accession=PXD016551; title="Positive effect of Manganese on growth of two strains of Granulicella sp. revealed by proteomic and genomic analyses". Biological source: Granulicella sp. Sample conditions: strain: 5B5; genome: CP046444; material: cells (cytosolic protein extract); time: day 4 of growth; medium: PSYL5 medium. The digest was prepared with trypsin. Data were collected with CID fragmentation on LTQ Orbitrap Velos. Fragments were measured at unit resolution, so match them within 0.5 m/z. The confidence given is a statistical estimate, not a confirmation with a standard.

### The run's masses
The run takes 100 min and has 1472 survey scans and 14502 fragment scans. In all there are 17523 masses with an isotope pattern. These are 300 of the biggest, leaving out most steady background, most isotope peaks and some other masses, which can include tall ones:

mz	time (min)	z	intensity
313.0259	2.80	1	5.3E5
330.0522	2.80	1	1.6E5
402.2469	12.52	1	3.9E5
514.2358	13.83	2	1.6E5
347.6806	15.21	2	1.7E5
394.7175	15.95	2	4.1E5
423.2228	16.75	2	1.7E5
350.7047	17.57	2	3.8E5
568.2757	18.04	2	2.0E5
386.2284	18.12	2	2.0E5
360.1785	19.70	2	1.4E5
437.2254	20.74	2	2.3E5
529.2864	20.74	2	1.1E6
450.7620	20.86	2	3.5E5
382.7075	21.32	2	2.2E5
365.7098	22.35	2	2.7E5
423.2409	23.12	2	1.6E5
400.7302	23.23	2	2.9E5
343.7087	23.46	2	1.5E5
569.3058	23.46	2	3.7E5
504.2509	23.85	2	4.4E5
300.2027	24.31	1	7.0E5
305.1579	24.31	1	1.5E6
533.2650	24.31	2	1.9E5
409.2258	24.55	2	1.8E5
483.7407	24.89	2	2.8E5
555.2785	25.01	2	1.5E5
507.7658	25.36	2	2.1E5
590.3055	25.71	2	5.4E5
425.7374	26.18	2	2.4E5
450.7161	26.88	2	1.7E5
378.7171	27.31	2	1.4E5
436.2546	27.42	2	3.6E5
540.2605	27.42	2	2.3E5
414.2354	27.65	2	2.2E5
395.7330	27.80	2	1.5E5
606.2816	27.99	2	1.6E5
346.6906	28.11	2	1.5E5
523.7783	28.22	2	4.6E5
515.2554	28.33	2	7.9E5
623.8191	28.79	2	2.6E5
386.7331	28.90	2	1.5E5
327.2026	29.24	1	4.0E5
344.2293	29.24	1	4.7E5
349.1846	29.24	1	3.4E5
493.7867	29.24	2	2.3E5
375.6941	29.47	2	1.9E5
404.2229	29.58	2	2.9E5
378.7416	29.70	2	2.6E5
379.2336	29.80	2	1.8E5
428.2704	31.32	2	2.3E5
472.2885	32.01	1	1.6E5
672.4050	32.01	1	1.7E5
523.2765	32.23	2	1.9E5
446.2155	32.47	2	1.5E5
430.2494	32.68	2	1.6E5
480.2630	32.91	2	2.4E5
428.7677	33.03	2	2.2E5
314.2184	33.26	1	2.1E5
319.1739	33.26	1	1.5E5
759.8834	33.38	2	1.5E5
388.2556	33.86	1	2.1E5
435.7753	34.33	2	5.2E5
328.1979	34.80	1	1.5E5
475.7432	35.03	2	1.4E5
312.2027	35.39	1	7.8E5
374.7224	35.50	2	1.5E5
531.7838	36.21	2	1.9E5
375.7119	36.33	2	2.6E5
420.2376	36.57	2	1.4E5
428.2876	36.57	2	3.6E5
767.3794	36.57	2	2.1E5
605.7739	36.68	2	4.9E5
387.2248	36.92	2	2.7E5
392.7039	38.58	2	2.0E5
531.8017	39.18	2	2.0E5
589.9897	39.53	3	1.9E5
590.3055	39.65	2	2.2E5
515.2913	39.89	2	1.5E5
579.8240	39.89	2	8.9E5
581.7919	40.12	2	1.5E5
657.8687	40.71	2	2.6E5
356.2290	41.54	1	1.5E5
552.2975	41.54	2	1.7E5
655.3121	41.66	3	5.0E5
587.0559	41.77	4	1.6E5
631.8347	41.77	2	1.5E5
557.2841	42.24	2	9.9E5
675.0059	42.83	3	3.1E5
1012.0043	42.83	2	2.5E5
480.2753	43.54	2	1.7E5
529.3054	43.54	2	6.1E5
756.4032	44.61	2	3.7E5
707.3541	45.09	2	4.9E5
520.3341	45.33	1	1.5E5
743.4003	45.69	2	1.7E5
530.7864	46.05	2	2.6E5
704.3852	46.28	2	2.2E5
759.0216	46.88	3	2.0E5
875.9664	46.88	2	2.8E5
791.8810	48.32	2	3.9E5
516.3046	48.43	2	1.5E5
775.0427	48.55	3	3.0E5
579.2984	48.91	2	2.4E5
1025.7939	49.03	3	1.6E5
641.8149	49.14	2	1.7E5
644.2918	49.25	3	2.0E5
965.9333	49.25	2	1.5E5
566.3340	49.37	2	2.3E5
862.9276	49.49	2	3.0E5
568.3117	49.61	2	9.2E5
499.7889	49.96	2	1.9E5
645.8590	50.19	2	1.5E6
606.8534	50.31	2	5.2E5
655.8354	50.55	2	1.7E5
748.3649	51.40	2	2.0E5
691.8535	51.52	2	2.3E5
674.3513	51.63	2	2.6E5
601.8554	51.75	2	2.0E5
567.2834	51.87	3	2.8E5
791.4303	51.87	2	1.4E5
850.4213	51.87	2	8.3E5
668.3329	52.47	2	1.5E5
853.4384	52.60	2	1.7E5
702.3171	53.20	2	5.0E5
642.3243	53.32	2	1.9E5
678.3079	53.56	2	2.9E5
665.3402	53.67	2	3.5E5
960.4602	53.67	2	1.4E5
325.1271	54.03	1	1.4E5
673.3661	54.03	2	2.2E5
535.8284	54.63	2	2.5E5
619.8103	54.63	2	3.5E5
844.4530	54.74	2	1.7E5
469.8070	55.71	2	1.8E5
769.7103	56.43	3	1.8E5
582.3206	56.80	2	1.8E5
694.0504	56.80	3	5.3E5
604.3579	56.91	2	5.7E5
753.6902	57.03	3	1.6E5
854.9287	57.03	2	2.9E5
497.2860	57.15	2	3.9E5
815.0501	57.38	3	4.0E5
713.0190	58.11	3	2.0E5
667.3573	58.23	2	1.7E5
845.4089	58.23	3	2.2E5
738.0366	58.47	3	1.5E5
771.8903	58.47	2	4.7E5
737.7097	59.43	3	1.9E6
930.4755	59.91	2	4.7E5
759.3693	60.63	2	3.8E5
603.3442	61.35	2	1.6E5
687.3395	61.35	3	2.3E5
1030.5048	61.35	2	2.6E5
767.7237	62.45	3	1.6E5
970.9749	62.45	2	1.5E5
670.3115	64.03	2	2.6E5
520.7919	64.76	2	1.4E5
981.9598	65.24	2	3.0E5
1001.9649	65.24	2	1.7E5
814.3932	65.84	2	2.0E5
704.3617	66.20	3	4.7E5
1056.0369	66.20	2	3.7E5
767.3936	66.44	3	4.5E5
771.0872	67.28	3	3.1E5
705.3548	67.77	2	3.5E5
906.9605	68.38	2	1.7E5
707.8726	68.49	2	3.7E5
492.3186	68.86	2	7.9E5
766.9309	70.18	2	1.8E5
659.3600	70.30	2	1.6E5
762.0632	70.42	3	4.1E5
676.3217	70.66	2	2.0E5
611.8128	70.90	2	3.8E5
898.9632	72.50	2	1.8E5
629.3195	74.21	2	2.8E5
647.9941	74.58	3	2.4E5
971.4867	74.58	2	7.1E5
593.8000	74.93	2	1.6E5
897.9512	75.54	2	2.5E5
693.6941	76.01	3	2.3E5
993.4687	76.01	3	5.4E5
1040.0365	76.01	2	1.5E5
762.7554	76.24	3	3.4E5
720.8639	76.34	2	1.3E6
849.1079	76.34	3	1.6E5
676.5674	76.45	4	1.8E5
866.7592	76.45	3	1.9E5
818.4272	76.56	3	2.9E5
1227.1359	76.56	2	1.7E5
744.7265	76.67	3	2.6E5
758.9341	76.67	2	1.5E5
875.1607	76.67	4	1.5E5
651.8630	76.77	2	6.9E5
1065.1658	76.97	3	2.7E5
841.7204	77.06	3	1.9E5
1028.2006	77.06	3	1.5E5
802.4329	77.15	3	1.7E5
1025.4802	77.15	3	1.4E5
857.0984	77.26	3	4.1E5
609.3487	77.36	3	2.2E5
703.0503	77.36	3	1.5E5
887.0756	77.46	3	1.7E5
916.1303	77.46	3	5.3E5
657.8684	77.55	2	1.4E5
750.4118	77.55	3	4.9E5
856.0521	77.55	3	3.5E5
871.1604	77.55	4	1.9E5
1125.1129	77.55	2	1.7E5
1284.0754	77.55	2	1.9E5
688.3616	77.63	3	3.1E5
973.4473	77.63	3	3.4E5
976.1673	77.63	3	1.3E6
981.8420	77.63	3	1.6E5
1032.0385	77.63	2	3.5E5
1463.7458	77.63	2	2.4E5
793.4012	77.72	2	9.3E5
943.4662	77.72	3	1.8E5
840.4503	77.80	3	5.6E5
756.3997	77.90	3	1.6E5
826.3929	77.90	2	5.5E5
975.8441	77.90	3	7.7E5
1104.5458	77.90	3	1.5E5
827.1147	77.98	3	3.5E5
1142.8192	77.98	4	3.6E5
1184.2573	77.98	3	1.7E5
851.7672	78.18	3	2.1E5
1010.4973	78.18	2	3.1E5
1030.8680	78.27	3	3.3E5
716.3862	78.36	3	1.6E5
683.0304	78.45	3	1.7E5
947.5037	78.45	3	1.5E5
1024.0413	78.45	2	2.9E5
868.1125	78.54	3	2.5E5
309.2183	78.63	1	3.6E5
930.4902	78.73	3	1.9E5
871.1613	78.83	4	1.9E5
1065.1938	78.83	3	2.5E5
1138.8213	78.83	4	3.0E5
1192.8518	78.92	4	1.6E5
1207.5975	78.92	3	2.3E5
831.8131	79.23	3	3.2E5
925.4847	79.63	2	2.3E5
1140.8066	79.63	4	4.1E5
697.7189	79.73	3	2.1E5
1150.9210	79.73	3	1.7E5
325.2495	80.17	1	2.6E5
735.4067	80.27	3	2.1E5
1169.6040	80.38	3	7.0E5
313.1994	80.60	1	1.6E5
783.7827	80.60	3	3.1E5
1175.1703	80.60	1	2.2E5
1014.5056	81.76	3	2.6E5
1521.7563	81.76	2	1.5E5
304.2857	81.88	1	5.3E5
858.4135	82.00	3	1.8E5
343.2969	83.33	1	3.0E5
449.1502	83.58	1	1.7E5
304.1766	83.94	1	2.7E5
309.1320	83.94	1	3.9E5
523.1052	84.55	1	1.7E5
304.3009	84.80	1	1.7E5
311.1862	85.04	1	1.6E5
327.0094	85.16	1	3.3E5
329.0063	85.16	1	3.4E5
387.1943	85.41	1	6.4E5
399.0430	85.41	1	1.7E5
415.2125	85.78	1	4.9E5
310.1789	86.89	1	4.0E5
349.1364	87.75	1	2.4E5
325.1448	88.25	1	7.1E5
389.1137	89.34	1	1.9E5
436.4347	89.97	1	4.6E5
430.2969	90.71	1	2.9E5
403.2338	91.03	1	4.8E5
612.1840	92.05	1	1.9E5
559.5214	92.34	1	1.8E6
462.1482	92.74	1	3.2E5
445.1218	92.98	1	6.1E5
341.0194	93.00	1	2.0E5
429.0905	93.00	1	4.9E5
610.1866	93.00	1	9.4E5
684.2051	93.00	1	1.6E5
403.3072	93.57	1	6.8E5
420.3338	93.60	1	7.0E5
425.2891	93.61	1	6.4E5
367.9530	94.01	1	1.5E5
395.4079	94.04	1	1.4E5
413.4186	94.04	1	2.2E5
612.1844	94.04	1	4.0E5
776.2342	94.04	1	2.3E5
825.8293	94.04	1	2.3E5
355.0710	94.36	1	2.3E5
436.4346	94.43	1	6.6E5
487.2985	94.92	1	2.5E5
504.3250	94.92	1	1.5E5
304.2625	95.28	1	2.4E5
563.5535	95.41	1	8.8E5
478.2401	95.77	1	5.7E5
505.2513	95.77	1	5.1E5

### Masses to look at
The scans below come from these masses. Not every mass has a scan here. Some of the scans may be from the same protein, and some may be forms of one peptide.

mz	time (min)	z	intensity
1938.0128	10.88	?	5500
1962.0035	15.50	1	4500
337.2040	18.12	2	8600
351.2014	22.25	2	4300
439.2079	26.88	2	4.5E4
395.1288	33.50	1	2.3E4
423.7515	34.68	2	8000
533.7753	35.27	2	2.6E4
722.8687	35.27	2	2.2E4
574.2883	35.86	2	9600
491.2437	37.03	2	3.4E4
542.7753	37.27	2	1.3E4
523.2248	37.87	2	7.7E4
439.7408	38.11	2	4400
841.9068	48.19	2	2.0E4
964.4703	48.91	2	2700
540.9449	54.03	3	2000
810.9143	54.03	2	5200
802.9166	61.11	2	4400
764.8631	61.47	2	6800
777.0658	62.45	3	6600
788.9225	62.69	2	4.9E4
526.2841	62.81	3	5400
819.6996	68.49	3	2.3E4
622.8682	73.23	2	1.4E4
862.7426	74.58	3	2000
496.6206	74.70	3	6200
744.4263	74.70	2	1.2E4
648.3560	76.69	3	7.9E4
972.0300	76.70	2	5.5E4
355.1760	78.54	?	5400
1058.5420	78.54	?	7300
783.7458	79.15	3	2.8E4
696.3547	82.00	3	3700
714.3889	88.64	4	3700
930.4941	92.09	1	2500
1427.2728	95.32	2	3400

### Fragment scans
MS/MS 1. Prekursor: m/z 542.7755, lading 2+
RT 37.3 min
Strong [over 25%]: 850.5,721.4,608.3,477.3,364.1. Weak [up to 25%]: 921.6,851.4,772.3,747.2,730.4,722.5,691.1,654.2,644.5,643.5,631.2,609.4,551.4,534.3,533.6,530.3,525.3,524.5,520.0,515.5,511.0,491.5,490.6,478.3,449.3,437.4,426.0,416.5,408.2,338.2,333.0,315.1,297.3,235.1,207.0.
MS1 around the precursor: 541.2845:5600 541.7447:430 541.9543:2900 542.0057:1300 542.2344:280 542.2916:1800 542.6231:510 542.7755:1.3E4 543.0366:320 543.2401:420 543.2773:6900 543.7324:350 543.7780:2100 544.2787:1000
Putative peptide: YAELGNVYR
Match probability: 99%
From: Threonine--tRNA ligase (thrS, A0A7W8E3E3, Granulicella aggregans)
Matched peaks:
207.0  a2
235.1  b2
338.2  y2
364.1  b3
426.0  y7(2+)
437.4  y3
449.3  a4
477.3  b4
478.3  b4 iso1
533.6  prec-H2O(2+)
551.4  y4
608.3  y5
609.4  y5 iso1
721.4  y6
722.5  y6 iso1
730.4  b7-NH3
850.5  y7
851.4  y7 iso1
921.6  y8

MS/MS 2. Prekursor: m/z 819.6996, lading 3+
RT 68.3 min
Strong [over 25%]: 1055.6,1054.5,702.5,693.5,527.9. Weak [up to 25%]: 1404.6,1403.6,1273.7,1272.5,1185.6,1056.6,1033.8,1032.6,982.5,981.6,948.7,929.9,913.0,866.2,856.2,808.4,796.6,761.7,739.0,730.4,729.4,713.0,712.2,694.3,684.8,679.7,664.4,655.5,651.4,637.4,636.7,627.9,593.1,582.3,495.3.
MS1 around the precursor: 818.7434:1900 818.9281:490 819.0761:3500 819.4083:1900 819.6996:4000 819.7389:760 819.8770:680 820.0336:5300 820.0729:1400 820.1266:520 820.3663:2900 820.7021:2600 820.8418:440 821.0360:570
Putative peptide: GHNNVQGASDFGSMPNVYSGYQK
Match probability: 65%
From: nitrate reductase (cytochrome) (HDF16_001451, A0A7W7ZBC5, Granulicella aggregans), if the peptide is right
Matched peaks:
495.3  y4
582.3  y5
636.7  b13(2+)
637.4  y11(2+)

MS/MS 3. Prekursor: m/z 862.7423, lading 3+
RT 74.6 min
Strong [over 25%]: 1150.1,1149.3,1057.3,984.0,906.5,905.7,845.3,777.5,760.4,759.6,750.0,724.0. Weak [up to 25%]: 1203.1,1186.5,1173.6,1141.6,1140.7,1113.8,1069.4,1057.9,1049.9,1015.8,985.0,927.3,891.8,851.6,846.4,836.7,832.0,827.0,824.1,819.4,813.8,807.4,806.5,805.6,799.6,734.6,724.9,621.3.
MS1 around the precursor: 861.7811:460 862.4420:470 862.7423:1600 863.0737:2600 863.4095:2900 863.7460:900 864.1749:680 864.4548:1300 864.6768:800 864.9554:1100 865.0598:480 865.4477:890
Putative peptide: EGGSLIGYYEAPDGENEALFIADR
Match probability: 90%
From: DNA 3'-5' helicase (GRAN_1288, A0A4Q0T793, Granulicella sibirica)
Matched peaks:
621.3  y5
724.0  y13(2+)
734.6  y6
759.6  y14(2+)
777.5  b8
805.6  y7
824.1  y15(2+)
827.0  b16(2+)
891.8  b17(2+)
905.7  y16(2+)
927.3  b18(2+)
1015.8  y18(2+)
1057.3  b20(2+)
1069.4  b10
1113.8  b21(2+)
1149.3  b22(2+)

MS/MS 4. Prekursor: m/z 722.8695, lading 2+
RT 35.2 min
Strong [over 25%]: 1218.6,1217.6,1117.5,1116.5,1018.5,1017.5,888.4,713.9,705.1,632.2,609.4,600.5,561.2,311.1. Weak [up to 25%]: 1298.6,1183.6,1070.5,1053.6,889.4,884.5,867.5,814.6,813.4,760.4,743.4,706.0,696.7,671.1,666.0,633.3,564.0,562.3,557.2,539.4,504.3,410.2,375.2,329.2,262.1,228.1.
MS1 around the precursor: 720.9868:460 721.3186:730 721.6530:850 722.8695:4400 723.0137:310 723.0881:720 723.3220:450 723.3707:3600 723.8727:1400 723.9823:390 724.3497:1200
Putative peptide: NLSIEQQAGEIDK
Match probability: 99%
From: Inosine-5'-monophosphate dehydrogenase (guaB, A0A7W8E1H3, Granulicella aggregans)
Matched peaks:
228.1  b2
262.1  y2
375.2  y3
410.2  b4-H2O
504.3  y4
539.4  b5-H2O
557.2  b5
561.2  y5
562.3  y5 iso1
609.4  y11(2+)
632.2  y6
633.3  y6 iso1
666.0  y12(2+)
713.9  prec-H2O(2+)
743.4  y7-NH3
760.4  y7
813.4  b7
814.6  b7 iso1
867.5  b8-NH3
884.5  b8
888.4  y8
889.4  y8 iso1
1017.5  y9
1018.5  y9 iso1
1053.6  b10-NH3
1070.5  b10
1183.6  b11
1217.6  y11
1218.6  y11 iso1
1298.6  b12

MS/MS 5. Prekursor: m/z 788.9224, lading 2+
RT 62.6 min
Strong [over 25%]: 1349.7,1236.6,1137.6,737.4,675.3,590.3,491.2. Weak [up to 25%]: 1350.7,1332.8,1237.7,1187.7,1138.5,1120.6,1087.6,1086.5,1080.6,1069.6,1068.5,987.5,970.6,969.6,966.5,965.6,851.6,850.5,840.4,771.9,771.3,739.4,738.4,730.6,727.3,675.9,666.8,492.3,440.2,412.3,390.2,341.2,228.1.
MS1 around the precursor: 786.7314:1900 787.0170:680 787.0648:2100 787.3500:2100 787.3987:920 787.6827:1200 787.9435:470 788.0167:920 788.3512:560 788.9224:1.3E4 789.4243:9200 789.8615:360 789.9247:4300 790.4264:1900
Putative peptide: VQLVGDDLFVTNTR
Match probability: 99%
From: Enolase (eno, A0A7W7ZDN5, Granulicella aggregans)
Matched peaks:
228.1  b2
341.2  b3
390.2  y3
412.3  a4
440.2  b4
491.2  y4
492.3  y4 iso1
590.3  y5
675.3  y12(2+)
727.3  b7
737.4  y6
738.4  y6 iso1
739.4  y13(2+)
840.4  b8
850.5  y7
851.6  y7 iso1
965.6  y8
966.5  y8 iso1
969.6  b9-H2O
987.5  b9
1068.5  b10-H2O
1080.6  y9
1086.5  b10
1087.6  b10 iso1
1120.6  y10-NH3
1137.6  y10
1138.5  y10 iso1
1187.7  b11
1236.6  y11
1237.7  y11 iso1
1332.8  y12-NH3
1349.7  y12
1350.7  y12 iso1

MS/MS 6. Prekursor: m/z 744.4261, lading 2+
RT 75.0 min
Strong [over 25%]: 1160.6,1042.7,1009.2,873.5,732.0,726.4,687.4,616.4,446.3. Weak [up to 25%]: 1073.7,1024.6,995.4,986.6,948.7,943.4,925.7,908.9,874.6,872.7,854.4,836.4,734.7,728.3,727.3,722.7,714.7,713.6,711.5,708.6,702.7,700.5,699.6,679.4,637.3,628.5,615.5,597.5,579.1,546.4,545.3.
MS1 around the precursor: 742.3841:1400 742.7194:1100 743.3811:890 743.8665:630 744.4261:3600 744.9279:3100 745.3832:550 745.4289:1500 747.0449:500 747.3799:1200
Putative peptide: TLLSSIEGAAVTAVR
Match probability: 99%
From: DNA-directed RNA polymerase subunit alpha (rpoA, A0A7W7ZA92, Granulicella aggregans)
Matched peaks:
446.3  y4
545.3  y5
597.5  b6-H2O
616.4  y6
637.3  y13(2+)
687.4  y7
726.4  b7-H2O
727.3  b7-H2O iso1
854.4  b9-H2O
873.5  y9
874.6  y9 iso1
943.4  b10
986.6  y10
1024.6  b11-H2O
1042.7  b11
1073.7  y11
1160.6  y12

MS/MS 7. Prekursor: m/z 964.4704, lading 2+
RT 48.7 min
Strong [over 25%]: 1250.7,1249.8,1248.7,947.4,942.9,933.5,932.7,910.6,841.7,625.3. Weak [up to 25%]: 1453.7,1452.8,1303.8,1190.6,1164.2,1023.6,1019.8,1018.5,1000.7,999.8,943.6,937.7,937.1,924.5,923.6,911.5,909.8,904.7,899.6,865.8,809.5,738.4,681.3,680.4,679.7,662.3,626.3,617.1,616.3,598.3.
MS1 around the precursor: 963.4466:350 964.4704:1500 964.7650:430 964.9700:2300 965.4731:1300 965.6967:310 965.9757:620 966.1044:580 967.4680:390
Putative peptide: M(+15.99)VTGAGM(+15.99)PQITAISEAYR
Match probability: 90%
From: Inosine-5'-monophosphate dehydrogenase (guaB, A0A7W8E1H3, Granulicella aggregans)
Matched peaks:
625.3  y5
626.3  y5 iso1
662.3  b7-H2O
680.4  b7
681.3  b7 iso1
738.4  y6
809.5  y7
841.7  y16(2+)
910.6  y8
911.5  y8 iso1
1018.5  b10
1023.6  y9
1190.6  b12
1248.7  y11
1249.8  y11 iso1
1303.8  b13
1452.8  y13

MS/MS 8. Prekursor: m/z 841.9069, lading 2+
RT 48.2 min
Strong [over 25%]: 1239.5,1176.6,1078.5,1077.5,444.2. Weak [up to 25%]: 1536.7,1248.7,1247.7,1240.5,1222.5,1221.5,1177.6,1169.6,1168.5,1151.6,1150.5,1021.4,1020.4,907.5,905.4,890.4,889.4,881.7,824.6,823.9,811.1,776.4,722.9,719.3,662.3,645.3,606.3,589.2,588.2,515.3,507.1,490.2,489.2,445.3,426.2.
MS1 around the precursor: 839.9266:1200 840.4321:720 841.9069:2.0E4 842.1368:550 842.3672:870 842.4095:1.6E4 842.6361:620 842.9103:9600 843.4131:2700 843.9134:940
Putative peptide: GYNTAVGDEGGFAPSLK
Match probability: 99%
From: Enolase (eno, A0A7W7ZDN5, Granulicella aggregans)
Matched peaks:
426.2  y4-H2O
444.2  y4
445.3  y4 iso1
489.2  b5-H2O
507.1  b5
515.3  y5
588.2  b6-H2O
606.3  b6
662.3  y6
719.3  y7
722.9  y15-H2O(2+)
776.4  y8
889.4  b9-H2O
905.4  y9
907.5  b9
1020.4  y10
1077.5  y11
1078.5  y11 iso1
1150.5  b12-H2O
1151.6  b12-H2O iso1
1168.5  b12
1169.6  b12 iso1
1176.6  y12
1177.6  y12 iso1
1221.5  b13-H2O
1222.5  b13-H2O iso1
1239.5  b13
1240.5  b13 iso1
1247.7  y13
1248.7  y13 iso1
1536.7  b16

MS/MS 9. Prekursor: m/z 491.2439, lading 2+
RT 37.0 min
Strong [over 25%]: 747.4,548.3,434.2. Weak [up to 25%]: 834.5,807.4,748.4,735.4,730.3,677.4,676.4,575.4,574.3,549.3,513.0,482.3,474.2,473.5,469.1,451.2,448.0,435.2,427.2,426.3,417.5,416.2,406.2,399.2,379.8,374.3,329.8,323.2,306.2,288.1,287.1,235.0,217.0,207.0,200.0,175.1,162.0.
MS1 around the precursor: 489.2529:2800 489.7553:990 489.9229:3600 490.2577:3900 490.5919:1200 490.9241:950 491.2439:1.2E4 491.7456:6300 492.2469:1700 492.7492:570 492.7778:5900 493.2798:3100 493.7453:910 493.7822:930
Putative peptide: FSAQPFER
Match probability: 99%
From: DNA-directed RNA polymerase subunit alpha (rpoA, A0A7W7ZA92, Granulicella aggregans)
Matched peaks:
175.1  y1
207.0  a2
217.0  b2-H2O
235.0  b2
287.1  y2-NH3
288.1  b3-H2O
306.2  b3
374.3  y6(2+)
416.2  b4-H2O
434.2  b4
435.2  b4 iso1
451.2  y3
482.3  prec-H2O(2+)
548.3  y4
549.3  y4 iso1
676.4  y5
677.4  y5 iso1
730.3  y6-NH3
747.4  y6
748.4  y6 iso1
807.4  b7
834.5  y7

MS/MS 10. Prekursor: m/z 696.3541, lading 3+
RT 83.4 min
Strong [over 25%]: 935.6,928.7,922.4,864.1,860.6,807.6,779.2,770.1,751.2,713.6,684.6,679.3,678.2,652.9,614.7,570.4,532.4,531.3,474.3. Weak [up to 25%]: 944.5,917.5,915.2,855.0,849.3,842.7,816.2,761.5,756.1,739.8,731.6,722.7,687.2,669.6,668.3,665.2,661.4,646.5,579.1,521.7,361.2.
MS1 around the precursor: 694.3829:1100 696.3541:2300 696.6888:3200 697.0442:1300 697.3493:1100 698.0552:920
Putative peptide: NYIDHVEITAAESIGIEGR
Match probability: 99%
From: Glucose-6-phosphate 1-dehydrogenase (zwf, A0A7W7ZGD6, Granulicella aggregans)
Matched peaks:
361.2  y3
474.3  y4
531.3  y5
532.4  y5 iso1
579.1  b10(2+)
614.7  b11(2+)
679.3  b12(2+)
722.7  b13(2+)
731.6  y7
770.1  b14-H2O(2+)
779.2  b14(2+)
807.6  b15(2+)
849.3  y16(2+)
855.0  b16-H2O(2+)
860.6  y8
864.1  b16(2+)
928.7  b17(2+)

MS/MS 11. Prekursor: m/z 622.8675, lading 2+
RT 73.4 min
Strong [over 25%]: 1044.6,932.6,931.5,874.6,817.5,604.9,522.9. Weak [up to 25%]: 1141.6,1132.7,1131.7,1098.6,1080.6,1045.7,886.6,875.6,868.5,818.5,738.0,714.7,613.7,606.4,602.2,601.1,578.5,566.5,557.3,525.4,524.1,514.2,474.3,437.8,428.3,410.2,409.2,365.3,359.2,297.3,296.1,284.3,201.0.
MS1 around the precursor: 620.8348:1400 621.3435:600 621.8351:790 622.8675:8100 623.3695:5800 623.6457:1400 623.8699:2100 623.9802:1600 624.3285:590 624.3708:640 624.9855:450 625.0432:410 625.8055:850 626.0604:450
Putative peptide: ISLGGPVFDLVK
Match probability: 99%
From: Glutamate--tRNA ligase (gltX, A0A4Q0SW57, Granulicella sibirica)
Matched peaks:
201.0  b2
296.1  b3-H2O
359.2  y3
409.2  y7(2+)
410.2  b5-H2O
428.3  b5
437.8  y8(2+)
474.3  y4
522.9  y10(2+)
525.4  b6
566.5  y11(2+)
606.4  b7-H2O
613.7  prec-H2O(2+)
817.5  y7
818.5  y7 iso1
868.5  b9-H2O
874.6  y8
875.6  y8 iso1
886.6  b9
931.5  y9
932.6  y9 iso1
1044.6  y10
1045.7  y10 iso1
1080.6  b11-H2O
1098.6  b11
1131.7  y11
1132.7  y11 iso1

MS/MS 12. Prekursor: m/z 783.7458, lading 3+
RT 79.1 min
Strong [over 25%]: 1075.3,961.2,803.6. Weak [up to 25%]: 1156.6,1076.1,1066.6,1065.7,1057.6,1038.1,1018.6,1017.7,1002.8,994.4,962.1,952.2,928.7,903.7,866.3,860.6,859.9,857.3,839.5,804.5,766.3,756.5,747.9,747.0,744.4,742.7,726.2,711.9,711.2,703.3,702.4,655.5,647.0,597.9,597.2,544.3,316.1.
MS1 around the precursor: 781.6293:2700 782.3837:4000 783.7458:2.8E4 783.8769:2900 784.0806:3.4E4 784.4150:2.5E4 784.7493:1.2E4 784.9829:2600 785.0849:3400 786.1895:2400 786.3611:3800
Putative peptide: SLDLDSIIAEVKAQYEDIAQK
Match probability: 99%
From: Keratin, type II cytoskeletal 1 (KRT1, P04264, Homo sapiens) (or a close relative), a common contaminant
Matched peaks:
316.1  b3
544.3  b5
597.2  y10(2+)
647.0  y11(2+)
703.3  y6
742.7  b14(2+)
744.4  b7
747.0  y13(2+)
803.6  y14(2+)
857.3  b8
859.9  y15(2+)
866.3  y7
903.7  y16(2+)
961.2  y17(2+)
994.4  y8
1017.7  y18(2+)
1057.6  b10
1075.3  y19(2+)
1156.6  b11

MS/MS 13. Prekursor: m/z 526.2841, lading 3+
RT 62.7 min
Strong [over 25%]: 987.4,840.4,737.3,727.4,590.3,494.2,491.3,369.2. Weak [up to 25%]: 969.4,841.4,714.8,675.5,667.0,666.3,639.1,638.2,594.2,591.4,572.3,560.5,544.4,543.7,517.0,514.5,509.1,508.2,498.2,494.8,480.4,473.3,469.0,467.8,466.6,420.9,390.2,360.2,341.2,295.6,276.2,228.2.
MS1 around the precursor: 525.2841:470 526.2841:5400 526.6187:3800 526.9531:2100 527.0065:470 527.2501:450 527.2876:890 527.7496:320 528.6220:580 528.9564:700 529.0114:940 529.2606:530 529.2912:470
The same neutral mass as scan 5, at another charge and at about the same time. Shared peaks include scan 5's b7, b8, b9, y3, y4, y5, y6 and y12(2+).
Putative peptide: VQLVGDDLFVTNTR
Match probability: 99%
From: Enolase (eno, A0A7W7ZDN5, Granulicella aggregans)
Matched peaks:
228.2  b2
276.2  y2
295.6  y5(2+)
341.2  b3
369.2  y6(2+)
390.2  y3
420.9  b8(2+)
491.3  y4
494.2  b9(2+)
543.7  b10(2+)
572.3  y5-H2O
590.3  y5
591.4  y5 iso1
594.2  b11(2+) or b6-H2O
666.3  y12-H2O(2+)
675.5  y12(2+)
727.4  b7
737.3  y6
840.4  b8
841.4  b8 iso1
969.4  b9-H2O
987.4  b9

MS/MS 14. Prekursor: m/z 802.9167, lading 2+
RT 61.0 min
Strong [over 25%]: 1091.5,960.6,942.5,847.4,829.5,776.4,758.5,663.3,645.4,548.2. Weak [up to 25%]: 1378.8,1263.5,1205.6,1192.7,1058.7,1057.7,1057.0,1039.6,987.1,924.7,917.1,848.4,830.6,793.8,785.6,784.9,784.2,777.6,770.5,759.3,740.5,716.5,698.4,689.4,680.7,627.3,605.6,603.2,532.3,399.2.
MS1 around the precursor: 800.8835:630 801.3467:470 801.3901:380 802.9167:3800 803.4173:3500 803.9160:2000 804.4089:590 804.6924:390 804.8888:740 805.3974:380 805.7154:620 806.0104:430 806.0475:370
Putative peptide: LIDATMIAIDGTENK
Match probability: 99%
From: Enolase (eno, A0A7W7ZDN5, Granulicella aggregans)
Matched peaks:
548.2  y5
627.3  b6-H2O
645.4  b6
663.3  y6
740.5  b7-H2O
758.5  b7
776.4  y7
777.6  y7 iso1
793.8  prec-H2O(2+)
829.5  b8
830.6  b8 iso1
847.4  y8
848.4  y8 iso1
924.7  b9-H2O
942.5  b9
960.6  y9
1039.6  b10-H2O
1057.7  b10
1091.5  y10
1192.7  y11
1378.8  y13

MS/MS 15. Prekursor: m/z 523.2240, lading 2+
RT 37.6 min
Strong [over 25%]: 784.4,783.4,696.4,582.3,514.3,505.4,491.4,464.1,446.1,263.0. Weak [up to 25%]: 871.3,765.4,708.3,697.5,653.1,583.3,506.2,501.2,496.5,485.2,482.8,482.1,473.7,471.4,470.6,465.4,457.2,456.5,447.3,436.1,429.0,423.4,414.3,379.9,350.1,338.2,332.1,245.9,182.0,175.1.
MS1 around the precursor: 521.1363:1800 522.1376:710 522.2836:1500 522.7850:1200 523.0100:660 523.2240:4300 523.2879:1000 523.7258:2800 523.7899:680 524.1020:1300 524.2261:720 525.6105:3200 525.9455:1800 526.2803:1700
Putative peptide: DM(+15.99)SNPFYR
Match probability: 99%
From: nitrate reductase (cytochrome) (HDF16_001451, A0A7W7ZBC5, Granulicella aggregans)
Matched peaks:
175.1  y1
263.0  b2
332.1  b3-H2O
338.2  y2
350.1  b3
436.1  a4
446.1  b4-H2O
447.3  b4-H2O iso1
464.1  b4
485.2  y3
514.3  prec-H2O(2+)
582.3  y4
583.3  y4 iso1
696.4  y5
697.5  y5 iso1
708.3  b6
765.4  y6-H2O
783.4  y6
784.4  y6 iso1
871.3  b7

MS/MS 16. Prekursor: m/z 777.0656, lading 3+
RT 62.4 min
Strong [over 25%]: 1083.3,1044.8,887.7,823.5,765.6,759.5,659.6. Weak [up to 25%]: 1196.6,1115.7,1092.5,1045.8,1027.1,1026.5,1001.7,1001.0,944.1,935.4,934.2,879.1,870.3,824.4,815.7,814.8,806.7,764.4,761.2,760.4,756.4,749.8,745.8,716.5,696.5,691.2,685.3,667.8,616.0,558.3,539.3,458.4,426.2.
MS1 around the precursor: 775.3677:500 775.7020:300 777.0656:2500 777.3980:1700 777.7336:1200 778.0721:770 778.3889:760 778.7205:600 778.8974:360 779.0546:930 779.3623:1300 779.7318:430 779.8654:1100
Putative peptide: QISNLQQSISDAEQRGENALK
Match probability: 99%
From: Keratin, type II cytoskeletal 1 (KRT1, P04264, Homo sapiens) (or a close relative), a common contaminant
Matched peaks:
426.2  b4-NH3
458.4  y8(2+)
539.3  b5-NH3
558.3  y10(2+)
616.0  y11(2+)
659.6  y12(2+)
667.8  y18(3+)
759.5  y14(2+)
814.8  y15-H2O(2+) or y15-NH3(2+)
823.5  y15(2+)
887.7  y16(2+)
934.2  b17-H2O(2+)
944.1  y17(2+)
1001.0  y18(2+)
1026.5  y9-H2O or b19-H2O(2+)
1044.8  y19(2+) or y9
1083.3  b20-H2O(2+)
1115.7  y10
1196.6  b11-H2O

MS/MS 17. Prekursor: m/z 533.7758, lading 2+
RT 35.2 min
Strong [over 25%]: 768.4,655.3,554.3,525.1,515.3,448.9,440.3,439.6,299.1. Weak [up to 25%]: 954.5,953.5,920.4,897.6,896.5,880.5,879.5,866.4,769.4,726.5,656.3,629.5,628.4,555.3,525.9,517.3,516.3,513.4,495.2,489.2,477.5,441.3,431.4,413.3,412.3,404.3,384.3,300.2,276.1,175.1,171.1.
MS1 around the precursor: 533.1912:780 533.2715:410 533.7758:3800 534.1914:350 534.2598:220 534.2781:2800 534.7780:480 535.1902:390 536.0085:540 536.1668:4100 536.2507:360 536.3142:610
Putative peptide: unknown

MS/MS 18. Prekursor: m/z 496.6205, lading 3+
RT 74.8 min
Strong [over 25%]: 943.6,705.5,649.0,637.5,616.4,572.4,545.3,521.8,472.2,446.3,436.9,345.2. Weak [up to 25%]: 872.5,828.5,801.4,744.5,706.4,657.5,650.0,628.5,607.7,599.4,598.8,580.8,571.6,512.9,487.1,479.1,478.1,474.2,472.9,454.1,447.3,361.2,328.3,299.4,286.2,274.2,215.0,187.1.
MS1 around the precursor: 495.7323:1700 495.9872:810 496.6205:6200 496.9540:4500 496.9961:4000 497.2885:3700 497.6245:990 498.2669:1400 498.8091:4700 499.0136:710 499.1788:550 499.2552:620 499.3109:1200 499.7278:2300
Same neutral mass as scan 6, at another charge and at about the same time. Shared peaks include scan 6's b10, y4, y5, y6 and y13(2+).
Putative peptide: TLLSSIEGAAVTAVR
Match probability: 99%
From: DNA-directed RNA polymerase subunit alpha (rpoA, A0A7W7ZA92, Granulicella aggregans)
Matched peaks:
187.1  a2
215.0  b2
274.2  y2
328.3  b3
345.2  y3
436.9  b9(2+)
446.3  y4
447.3  y4 iso1
472.2  b10(2+)
512.9  b11-H2O(2+)
521.8  b11(2+)
545.3  y5
572.4  b12(2+)
580.8  y12(2+)
607.7  b13(2+)
616.4  y6
628.5  y13-H2O(2+)
637.5  y13(2+)
657.5  b14(2+)
744.5  y8 or b7
801.4  b8
872.5  b9
943.6  b10

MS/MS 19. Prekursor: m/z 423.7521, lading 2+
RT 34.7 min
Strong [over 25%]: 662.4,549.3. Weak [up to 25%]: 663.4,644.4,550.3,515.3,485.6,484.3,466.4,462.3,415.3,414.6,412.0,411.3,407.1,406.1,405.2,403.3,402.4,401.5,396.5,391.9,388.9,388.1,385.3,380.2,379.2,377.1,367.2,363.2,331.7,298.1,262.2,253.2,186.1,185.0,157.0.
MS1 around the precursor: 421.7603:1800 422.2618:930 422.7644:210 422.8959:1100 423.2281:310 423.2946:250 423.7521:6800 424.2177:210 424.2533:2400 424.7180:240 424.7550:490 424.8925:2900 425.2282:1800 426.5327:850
Putative peptide: ALLSVTDK
Match probability: 99%
From: Bifunctional purine biosynthesis protein PurH (purH, A0A7W8E3X3, Granulicella aggregans)
Matched peaks:
157.0  a2
185.0  b2
298.1  b3
331.7  y6(2+)
363.2  y3
385.3  b4
388.1  y7(2+)
414.6  prec-H2O(2+)
462.3  y4
549.3  y5
550.3  y5 iso1
662.4  y6
663.4  y6 iso1

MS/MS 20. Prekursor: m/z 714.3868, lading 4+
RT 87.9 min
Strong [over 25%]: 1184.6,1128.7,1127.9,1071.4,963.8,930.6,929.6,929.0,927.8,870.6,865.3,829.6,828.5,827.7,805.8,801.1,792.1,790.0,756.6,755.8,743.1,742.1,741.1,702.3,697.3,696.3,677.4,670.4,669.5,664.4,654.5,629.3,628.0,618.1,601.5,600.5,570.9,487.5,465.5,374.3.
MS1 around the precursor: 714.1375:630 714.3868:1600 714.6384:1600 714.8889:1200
Putative peptide: IEGVLHEFQ(+0.98)SITGVVEDATDIILNLK
Match probability: 60%
Next best: IEGVLHEFQSITGVVEDATDIILNLK with an M+1 precursor, probability 15%
The 1 Da shift has two readings: isotope or deamidation.
From: DNA-directed RNA polymerase subunit alpha (rpoA, A0A7W7ZA92, Granulicella aggregans), if the peptide is right
Matched peaks, assuming the first:
374.3  y3
487.5  y4
600.5  y5
628.0  b11(2+)
756.6  b14(2+)
801.1  y15(2+)
870.6  b16(2+)
929.6  y8
930.6  y8 iso1
963.8  b18(2+)
1184.6  b22(2+)

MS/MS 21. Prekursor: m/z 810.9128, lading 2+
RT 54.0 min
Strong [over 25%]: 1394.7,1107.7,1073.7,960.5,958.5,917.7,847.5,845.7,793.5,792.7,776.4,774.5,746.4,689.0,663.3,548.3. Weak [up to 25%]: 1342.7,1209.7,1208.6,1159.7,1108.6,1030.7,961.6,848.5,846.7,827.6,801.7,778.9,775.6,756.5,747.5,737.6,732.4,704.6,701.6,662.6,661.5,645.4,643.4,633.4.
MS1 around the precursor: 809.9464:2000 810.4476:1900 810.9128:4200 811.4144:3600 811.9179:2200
Compared with scan 14, this peptide measures about 15.99 Da heavier. Shared peaks include that scan's y5, y6, y7, y8 and y9. Moved by the same mass: that scan's b6 to 661.5, b7 to 774.5, b8 to 845.7, b9 to 958.5, b10 to 1073.7.
Putative peptide: LIDATM(+15.99)IAIDGTENK
Match probability: 99%
From: Enolase (eno, A0A7W7ZDN5, Granulicella aggregans)
Matched peaks:
548.3  y5
633.4  a6
643.4  b6-H2O
645.4  y6-H2O
661.5  b6
663.3  y6
756.5  b7-H2O
774.5  b7
775.6  b7 iso1
776.4  y7
827.6  b8-H2O
845.7  b8
846.7  b8 iso1
847.5  y8
848.5  y8 iso1
958.5  b9
960.5  y9
961.6  y9 iso1
1073.7  b10
1107.7  y10
1108.6  y10 iso1
1208.6  y11
1342.7  b13-H2O
1394.7  y13

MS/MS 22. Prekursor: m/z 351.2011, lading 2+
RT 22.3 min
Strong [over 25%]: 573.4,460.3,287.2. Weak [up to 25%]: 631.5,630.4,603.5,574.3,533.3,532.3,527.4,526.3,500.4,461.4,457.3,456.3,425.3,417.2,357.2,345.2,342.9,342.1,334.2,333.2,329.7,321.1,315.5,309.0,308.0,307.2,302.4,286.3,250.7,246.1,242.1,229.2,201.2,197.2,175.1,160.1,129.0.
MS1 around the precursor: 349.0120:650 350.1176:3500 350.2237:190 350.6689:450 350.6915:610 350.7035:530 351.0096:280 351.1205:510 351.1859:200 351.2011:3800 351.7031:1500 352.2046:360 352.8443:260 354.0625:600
Putative peptide: AGLDVAR
Match probability: 90%
From: Pyruvate kinase (HDF16_001361, A0A7W7ZB58, Granulicella aggregans)
Matched peaks:
129.0  b2
175.1  y1
229.2  y2-NH3
242.1  b3
246.1  y2
287.2  y5(2+)
342.1  prec-H2O(2+)
345.2  y3
357.2  b4
456.3  b5
457.3  b5 iso1
460.3  y4
461.4  y4 iso1
527.4  b6
573.4  y5
574.3  y5 iso1
630.4  y6
631.5  y6 iso1

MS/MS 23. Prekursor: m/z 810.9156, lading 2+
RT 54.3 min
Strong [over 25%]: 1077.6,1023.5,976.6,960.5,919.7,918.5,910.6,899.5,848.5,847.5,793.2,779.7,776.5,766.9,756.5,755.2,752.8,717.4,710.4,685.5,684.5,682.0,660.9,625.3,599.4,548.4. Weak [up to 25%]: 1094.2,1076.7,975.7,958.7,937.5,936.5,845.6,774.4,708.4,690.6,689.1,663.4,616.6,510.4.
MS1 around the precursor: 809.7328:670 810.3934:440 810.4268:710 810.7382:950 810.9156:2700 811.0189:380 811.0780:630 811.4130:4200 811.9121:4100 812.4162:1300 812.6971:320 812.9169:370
Same precursor as scan 21 and at about the same time. Shared peaks include that scan's b7, b8, b9, y5, y6, y7, y8 and y9.
Putative peptide: LIDATM(+15.99)IAIDGTENK
Match probability: 90%
From: Enolase (eno, A0A7W7ZDN5, Granulicella aggregans)
Matched peaks:
548.4  y5
663.4  y6
689.1  y13-H2O(2+)
756.5  b7-H2O
774.4  b7
776.5  y7
845.6  b8
847.5  y8
848.5  y8 iso1
958.7  b9
960.5  y9

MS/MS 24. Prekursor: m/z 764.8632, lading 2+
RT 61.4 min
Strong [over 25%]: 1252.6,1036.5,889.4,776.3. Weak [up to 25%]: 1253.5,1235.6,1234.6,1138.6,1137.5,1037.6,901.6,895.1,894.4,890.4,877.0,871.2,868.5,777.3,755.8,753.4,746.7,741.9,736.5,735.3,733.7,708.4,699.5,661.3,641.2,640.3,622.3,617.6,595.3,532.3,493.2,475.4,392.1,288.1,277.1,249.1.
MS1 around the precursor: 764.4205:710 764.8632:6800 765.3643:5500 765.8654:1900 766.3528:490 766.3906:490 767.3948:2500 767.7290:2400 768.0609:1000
Putative peptide: IYDTFIDEDELR
Match probability: 99%
From: Deoxyhypusine synthase-like protein (HDF16_000380, A0A7W8E1W1, Granulicella aggregans)
Matched peaks:
249.1  a2
277.1  b2
288.1  y2
392.1  b3
475.4  b4-H2O
493.2  b4
532.3  y4
622.3  b5-H2O
640.3  b5
641.2  b5 iso1
661.3  y5
699.5  y11-H2O(2+)
708.4  y11(2+)
735.3  b6-H2O
753.4  b6
755.8  prec-H2O(2+)
776.3  y6
777.3  y6 iso1
868.5  b7
889.4  y7
890.4  y7 iso1
1036.5  y8
1037.6  y8 iso1
1137.5  y9
1138.6  y9 iso1
1234.6  y10-H2O
1252.6  y10
1253.5  y10 iso1

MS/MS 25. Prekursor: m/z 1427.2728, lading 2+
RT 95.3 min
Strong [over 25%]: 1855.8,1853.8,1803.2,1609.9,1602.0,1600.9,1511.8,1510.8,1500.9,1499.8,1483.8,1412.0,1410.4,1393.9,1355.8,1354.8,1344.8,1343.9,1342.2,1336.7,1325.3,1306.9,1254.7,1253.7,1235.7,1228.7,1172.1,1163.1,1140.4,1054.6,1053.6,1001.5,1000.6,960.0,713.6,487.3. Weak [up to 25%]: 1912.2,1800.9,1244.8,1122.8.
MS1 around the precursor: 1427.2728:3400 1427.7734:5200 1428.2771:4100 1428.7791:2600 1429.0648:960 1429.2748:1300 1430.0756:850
Putative peptide: IEGVLHEFQSITGVVEDATDIILNLK
Match probability: 90%
From: DNA-directed RNA polymerase subunit alpha (rpoA, A0A7W7ZA92, Granulicella aggregans)
Matched peaks:
487.3  y4
713.6  y6
1000.6  y9
1001.5  y9 iso1
1053.6  b9
1140.4  b10
1172.1  y21(2+)
1235.7  b11-H2O
1244.8  y11
1253.7  b11
1254.7  b11 iso1
1336.7  b12-H2O
1343.9  y12
1344.8  y12 iso1
1354.8  b12
1355.8  b12 iso1
1393.9  b13-H2O
1412.0  b13
1499.8  y14
1510.8  b14
1511.8  b14 iso1
1600.9  y15
1602.0  y15 iso1
1609.9  b15
1800.9  y17
1853.8  b17
1912.2  y18-NH3

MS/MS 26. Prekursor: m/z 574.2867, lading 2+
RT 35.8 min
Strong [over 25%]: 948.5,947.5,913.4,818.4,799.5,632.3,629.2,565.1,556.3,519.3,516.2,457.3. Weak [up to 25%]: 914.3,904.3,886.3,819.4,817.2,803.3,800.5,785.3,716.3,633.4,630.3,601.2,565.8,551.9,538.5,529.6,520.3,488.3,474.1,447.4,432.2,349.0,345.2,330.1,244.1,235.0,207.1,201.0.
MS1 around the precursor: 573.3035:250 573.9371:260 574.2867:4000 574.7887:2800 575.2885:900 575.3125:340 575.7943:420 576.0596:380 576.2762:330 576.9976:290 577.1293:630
Putative peptide: AEEWISSTPK
Match probability: 99%
From: Glutamate--tRNA ligase (gltX, A0A4Q0SW57, Granulicella sibirica)
Matched peaks:
201.0  b2
244.1  y2
330.1  b3
345.2  y3
432.2  y4
488.3  a4
516.2  b4
519.3  y5
520.3  y5 iso1
529.6  y9-H2O(2+)
565.1  prec-H2O(2+)
629.2  b5
630.3  b5 iso1
632.3  y6
633.4  y6 iso1
716.3  b6
785.3  b7-H2O
803.3  b7
818.4  y7
819.4  y7 iso1
904.3  b8
947.5  y8
948.5  y8 iso1

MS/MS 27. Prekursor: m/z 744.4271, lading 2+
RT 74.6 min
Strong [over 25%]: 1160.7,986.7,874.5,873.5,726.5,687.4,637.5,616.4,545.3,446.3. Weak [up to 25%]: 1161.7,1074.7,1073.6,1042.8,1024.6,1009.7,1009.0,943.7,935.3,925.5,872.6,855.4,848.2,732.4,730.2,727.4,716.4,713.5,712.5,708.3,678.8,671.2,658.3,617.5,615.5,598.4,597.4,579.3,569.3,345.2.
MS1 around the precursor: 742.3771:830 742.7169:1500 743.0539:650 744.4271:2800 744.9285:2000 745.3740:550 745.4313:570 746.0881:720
The same neutral mass as scan 18, at another charge and at about the same time. The peaks in common include that scan's b9, b10, y3, y4, y5, y6 and y13(2+).
Putative peptide: TLLSSIEGAAVTAVR
Match probability: 99%
From: DNA-directed RNA polymerase subunit alpha (rpoA, A0A7W7ZA92, Granulicella aggregans)
Matched peaks:
345.2  y3
446.3  y4
545.3  y5
597.4  b6-H2O
615.5  b6
616.4  y6
617.5  y6 iso1
637.5  y13(2+)
687.4  y7
726.5  b7-H2O
727.4  b7-H2O iso1
872.6  b9
873.5  y9
874.5  y9 iso1
925.5  b10-H2O
943.7  b10
986.7  y10
1024.6  b11-H2O
1042.8  b11
1073.6  y11
1074.7  y11 iso1
1160.7  y12
1161.7  y12 iso1

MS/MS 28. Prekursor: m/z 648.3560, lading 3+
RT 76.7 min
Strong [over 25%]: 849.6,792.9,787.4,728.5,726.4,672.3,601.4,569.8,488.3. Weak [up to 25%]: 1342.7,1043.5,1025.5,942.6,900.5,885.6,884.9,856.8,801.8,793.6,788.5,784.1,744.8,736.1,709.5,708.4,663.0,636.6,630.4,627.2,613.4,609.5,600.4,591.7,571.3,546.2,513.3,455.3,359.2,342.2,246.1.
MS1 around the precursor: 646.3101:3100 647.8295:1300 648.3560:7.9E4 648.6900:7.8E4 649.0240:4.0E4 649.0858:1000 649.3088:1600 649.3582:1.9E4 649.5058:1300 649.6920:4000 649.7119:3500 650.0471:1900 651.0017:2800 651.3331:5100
Putative peptide: VNQIGTVSETLEAIELGR(+14.02)
Match probability: 80%
From: Enolase (eno, A0A7W7ZDN5, Granulicella aggregans), if the peptide is right
Matched peaks:
246.1  y2
342.2  b3
359.2  y3
455.3  b4
488.3  y4
601.4  y5
613.4  b6
627.2  b12-H2O(2+)
636.6  b12(2+)
663.0  b13-H2O(2+)
672.3  b13(2+) or y6
728.5  b14(2+)
736.1  y14-H2O(2+)
744.8  y14(2+)
784.1  b15-H2O(2+)
792.9  b15(2+)
801.8  y15(2+)
849.6  b16(2+)
1342.7  b13

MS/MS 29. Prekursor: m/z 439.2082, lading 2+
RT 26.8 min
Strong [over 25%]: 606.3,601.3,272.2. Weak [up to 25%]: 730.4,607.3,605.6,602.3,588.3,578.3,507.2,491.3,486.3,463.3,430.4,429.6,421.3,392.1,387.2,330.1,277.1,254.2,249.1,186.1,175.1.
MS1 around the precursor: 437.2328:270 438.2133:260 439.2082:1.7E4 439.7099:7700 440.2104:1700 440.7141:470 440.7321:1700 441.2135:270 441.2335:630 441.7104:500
Putative peptide: FEDVDPR
Match probability: 98%
From: oxoglutarate dehydrogenase (succinyl-transferring) (GRAN_0669, A0A4Q0T5S8, Granulicella sibirica)
Matched peaks:
175.1  y1
249.1  a2
254.2  y2-H2O
272.2  y2
277.1  b2
387.2  y3
392.1  b3
430.4  prec-H2O(2+)
463.3  a4
486.3  y4
491.3  b4
578.3  a5
588.3  b5-H2O
601.3  y5
602.3  y5 iso1
606.3  b5
607.3  b5 iso1

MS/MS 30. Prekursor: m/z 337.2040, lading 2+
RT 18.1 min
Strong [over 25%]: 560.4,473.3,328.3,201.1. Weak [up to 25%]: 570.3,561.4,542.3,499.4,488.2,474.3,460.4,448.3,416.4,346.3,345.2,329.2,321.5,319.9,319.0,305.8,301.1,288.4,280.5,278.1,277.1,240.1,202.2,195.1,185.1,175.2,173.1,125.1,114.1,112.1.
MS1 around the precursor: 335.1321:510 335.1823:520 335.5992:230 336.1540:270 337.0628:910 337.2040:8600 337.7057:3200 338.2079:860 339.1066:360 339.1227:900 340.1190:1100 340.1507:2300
Putative peptide: ISGAGLR
Match probability: 99%
From: Inosine-5'-monophosphate dehydrogenase (guaB, A0A7W8E1H3, Granulicella aggregans)
Matched peaks:
173.1  a2
175.2  y1
201.1  b2
240.1  b3-H2O
301.1  a4
328.3  prec-H2O(2+)
345.2  y3
416.4  y4
473.3  y5
474.3  y5 iso1
542.3  y6-H2O
560.4  y6
561.4  y6 iso1

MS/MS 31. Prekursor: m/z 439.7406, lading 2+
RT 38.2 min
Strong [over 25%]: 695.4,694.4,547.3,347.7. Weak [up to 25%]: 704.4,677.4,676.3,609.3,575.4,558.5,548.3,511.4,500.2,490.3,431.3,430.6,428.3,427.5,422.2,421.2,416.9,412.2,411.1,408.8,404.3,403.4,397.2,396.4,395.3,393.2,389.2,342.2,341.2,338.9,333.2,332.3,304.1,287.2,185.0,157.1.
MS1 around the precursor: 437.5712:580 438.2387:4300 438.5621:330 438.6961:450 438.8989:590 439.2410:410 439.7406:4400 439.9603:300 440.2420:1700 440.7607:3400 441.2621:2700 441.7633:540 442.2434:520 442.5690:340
Putative peptide: ALFGSVER
Match probability: 99%
From: Threonine--tRNA ligase (thrS, A0A7W8E3E3, Granulicella aggregans)
Matched peaks:
157.1  a2 or y1-H2O
185.0  b2
287.2  y2-NH3
304.1  y2
332.3  b3
347.7  y6(2+)
389.2  b4
403.4  y3
404.3  y7(2+)
430.6  prec-H2O(2+)
490.3  y4
547.3  y5
548.3  y5 iso1
575.4  b6
694.4  y6
695.4  y6 iso1
704.4  b7

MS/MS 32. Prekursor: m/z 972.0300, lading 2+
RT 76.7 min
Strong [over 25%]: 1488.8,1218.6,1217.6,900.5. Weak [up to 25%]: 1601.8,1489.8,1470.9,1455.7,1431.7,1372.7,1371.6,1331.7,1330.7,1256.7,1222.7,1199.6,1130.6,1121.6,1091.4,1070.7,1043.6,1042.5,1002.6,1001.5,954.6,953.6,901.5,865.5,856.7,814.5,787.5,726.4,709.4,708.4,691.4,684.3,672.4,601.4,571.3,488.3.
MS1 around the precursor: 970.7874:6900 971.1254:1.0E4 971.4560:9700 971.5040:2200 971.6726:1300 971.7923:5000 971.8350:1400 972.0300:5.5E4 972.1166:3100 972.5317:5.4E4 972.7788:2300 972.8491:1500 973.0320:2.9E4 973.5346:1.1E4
Putative peptide: no confident match

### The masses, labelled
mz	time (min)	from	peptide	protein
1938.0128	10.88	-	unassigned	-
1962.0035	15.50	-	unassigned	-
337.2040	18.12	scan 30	ISGAGLR	guaB
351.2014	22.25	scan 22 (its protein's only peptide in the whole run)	AGLDVAR	Pyruvate kinase (A0A7W7ZB58) (rests on one peptide)
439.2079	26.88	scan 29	FEDVDPR	oxoglutarate dehydrogenase (succinyl-transferring) (A0A4Q0T5S8)
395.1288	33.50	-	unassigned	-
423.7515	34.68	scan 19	ALLSVTDK	purH
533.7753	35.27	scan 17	unassigned	-
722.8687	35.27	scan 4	NLSIEQQAGEIDK	guaB
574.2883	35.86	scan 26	AEEWISSTPK	gltX
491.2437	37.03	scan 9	FSAQPFER	rpoA
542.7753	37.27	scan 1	YAELGNVYR	thrS
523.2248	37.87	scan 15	DM(+15.99)SNPFYR	nitrate reductase (cytochrome) (A0A7W7ZBC5)
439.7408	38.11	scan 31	ALFGSVER	thrS
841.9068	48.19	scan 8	GYNTAVGDEGGFAPSLK	eno
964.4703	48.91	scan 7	M(+15.99)VTGAGM(+15.99)PQITAISEAYR	guaB
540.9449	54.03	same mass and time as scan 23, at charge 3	LIDATM(+15.99)IAIDGTENK	eno
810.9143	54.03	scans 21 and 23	LIDATM(+15.99)IAIDGTENK	eno
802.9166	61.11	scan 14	LIDATMIAIDGTENK	eno
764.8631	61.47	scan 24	IYDTFIDEDELR	Deoxyhypusine synthase-like protein (A0A7W8E1W1)
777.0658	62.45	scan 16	QISNLQQSISDAEQRGENALK	KRT1 of Homo sapiens (or a close relative), a contaminant
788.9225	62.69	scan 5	VQLVGDDLFVTNTR	eno
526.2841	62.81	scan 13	VQLVGDDLFVTNTR	eno
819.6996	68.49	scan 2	GHNNVQGASDFGSMPNVYSGYQK (uncertain)	nitrate reductase (cytochrome) (A0A7W7ZBC5), if the peptide is right
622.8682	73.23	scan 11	ISLGGPVFDLVK	gltX
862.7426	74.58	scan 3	EGGSLIGYYEAPDGENEALFIADR	DNA 3'-5' helicase (A0A4Q0T793)
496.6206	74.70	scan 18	TLLSSIEGAAVTAVR	rpoA
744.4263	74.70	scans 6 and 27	TLLSSIEGAAVTAVR	rpoA
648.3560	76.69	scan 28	VNQIGTVSETLEAIELGR(+14.02) (uncertain)	eno, if the peptide is right
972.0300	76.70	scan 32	unassigned	-
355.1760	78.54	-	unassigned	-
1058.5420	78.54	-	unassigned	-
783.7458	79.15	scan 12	SLDLDSIIAEVKAQYEDIAQK	KRT1 of Homo sapiens (or a close relative), a contaminant
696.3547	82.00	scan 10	NYIDHVEITAAESIGIEGR	zwf
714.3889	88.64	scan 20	IEGVLHEFQ(+0.98)SITGVVEDATDIILNLK (uncertain)	rpoA, if the peptide is right
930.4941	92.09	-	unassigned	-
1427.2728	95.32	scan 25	IEGVLHEFQSITGVVEDATDIILNLK	rpoA

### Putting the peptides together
- Scans 1 and 31: 2 peptides of Threonine--tRNA ligase (thrS, A0A7W8E3E3, Granulicella aggregans). These scans cover residues 395-403 and 557-564 of its 684 residues.
- Scans 4, 7 and 30: 3 peptides of Inosine-5'-monophosphate dehydrogenase (guaB, A0A7W8E1H3, Granulicella aggregans). These scans cover residues 74-86, 308-325 and 483-489 of its 508 residues.
- Scans 5, 8, 13, 14, 21 and 23: 3 peptides of Enolase (eno, A0A7W7ZDN5, Granulicella aggregans). These scans cover residues 89-103, 197-213 and 310-323 of its 430 residues. Scan 28 may belong here too.
- Scans 6, 9, 18, 25 and 27: 3 peptides of DNA-directed RNA polymerase subunit alpha (rpoA, A0A7W7ZA92, Granulicella aggregans). These scans cover residues 26-33 and 46-86 of its 366 residues. Scan 20 may belong here too.
- Scans 11 and 26: 2 peptides of Glutamate--tRNA ligase (gltX, A0A4Q0SW57, Granulicella sibirica). These scans cover residues 225-234 and 329-340 of its 504 residues.
- Scans 12 and 16: 2 peptides of Keratin, type II cytoskeletal 1 (KRT1, P04264, Homo sapiens), a common contaminant. These scans cover residues 344-364 and 418-438 of its 644 residues.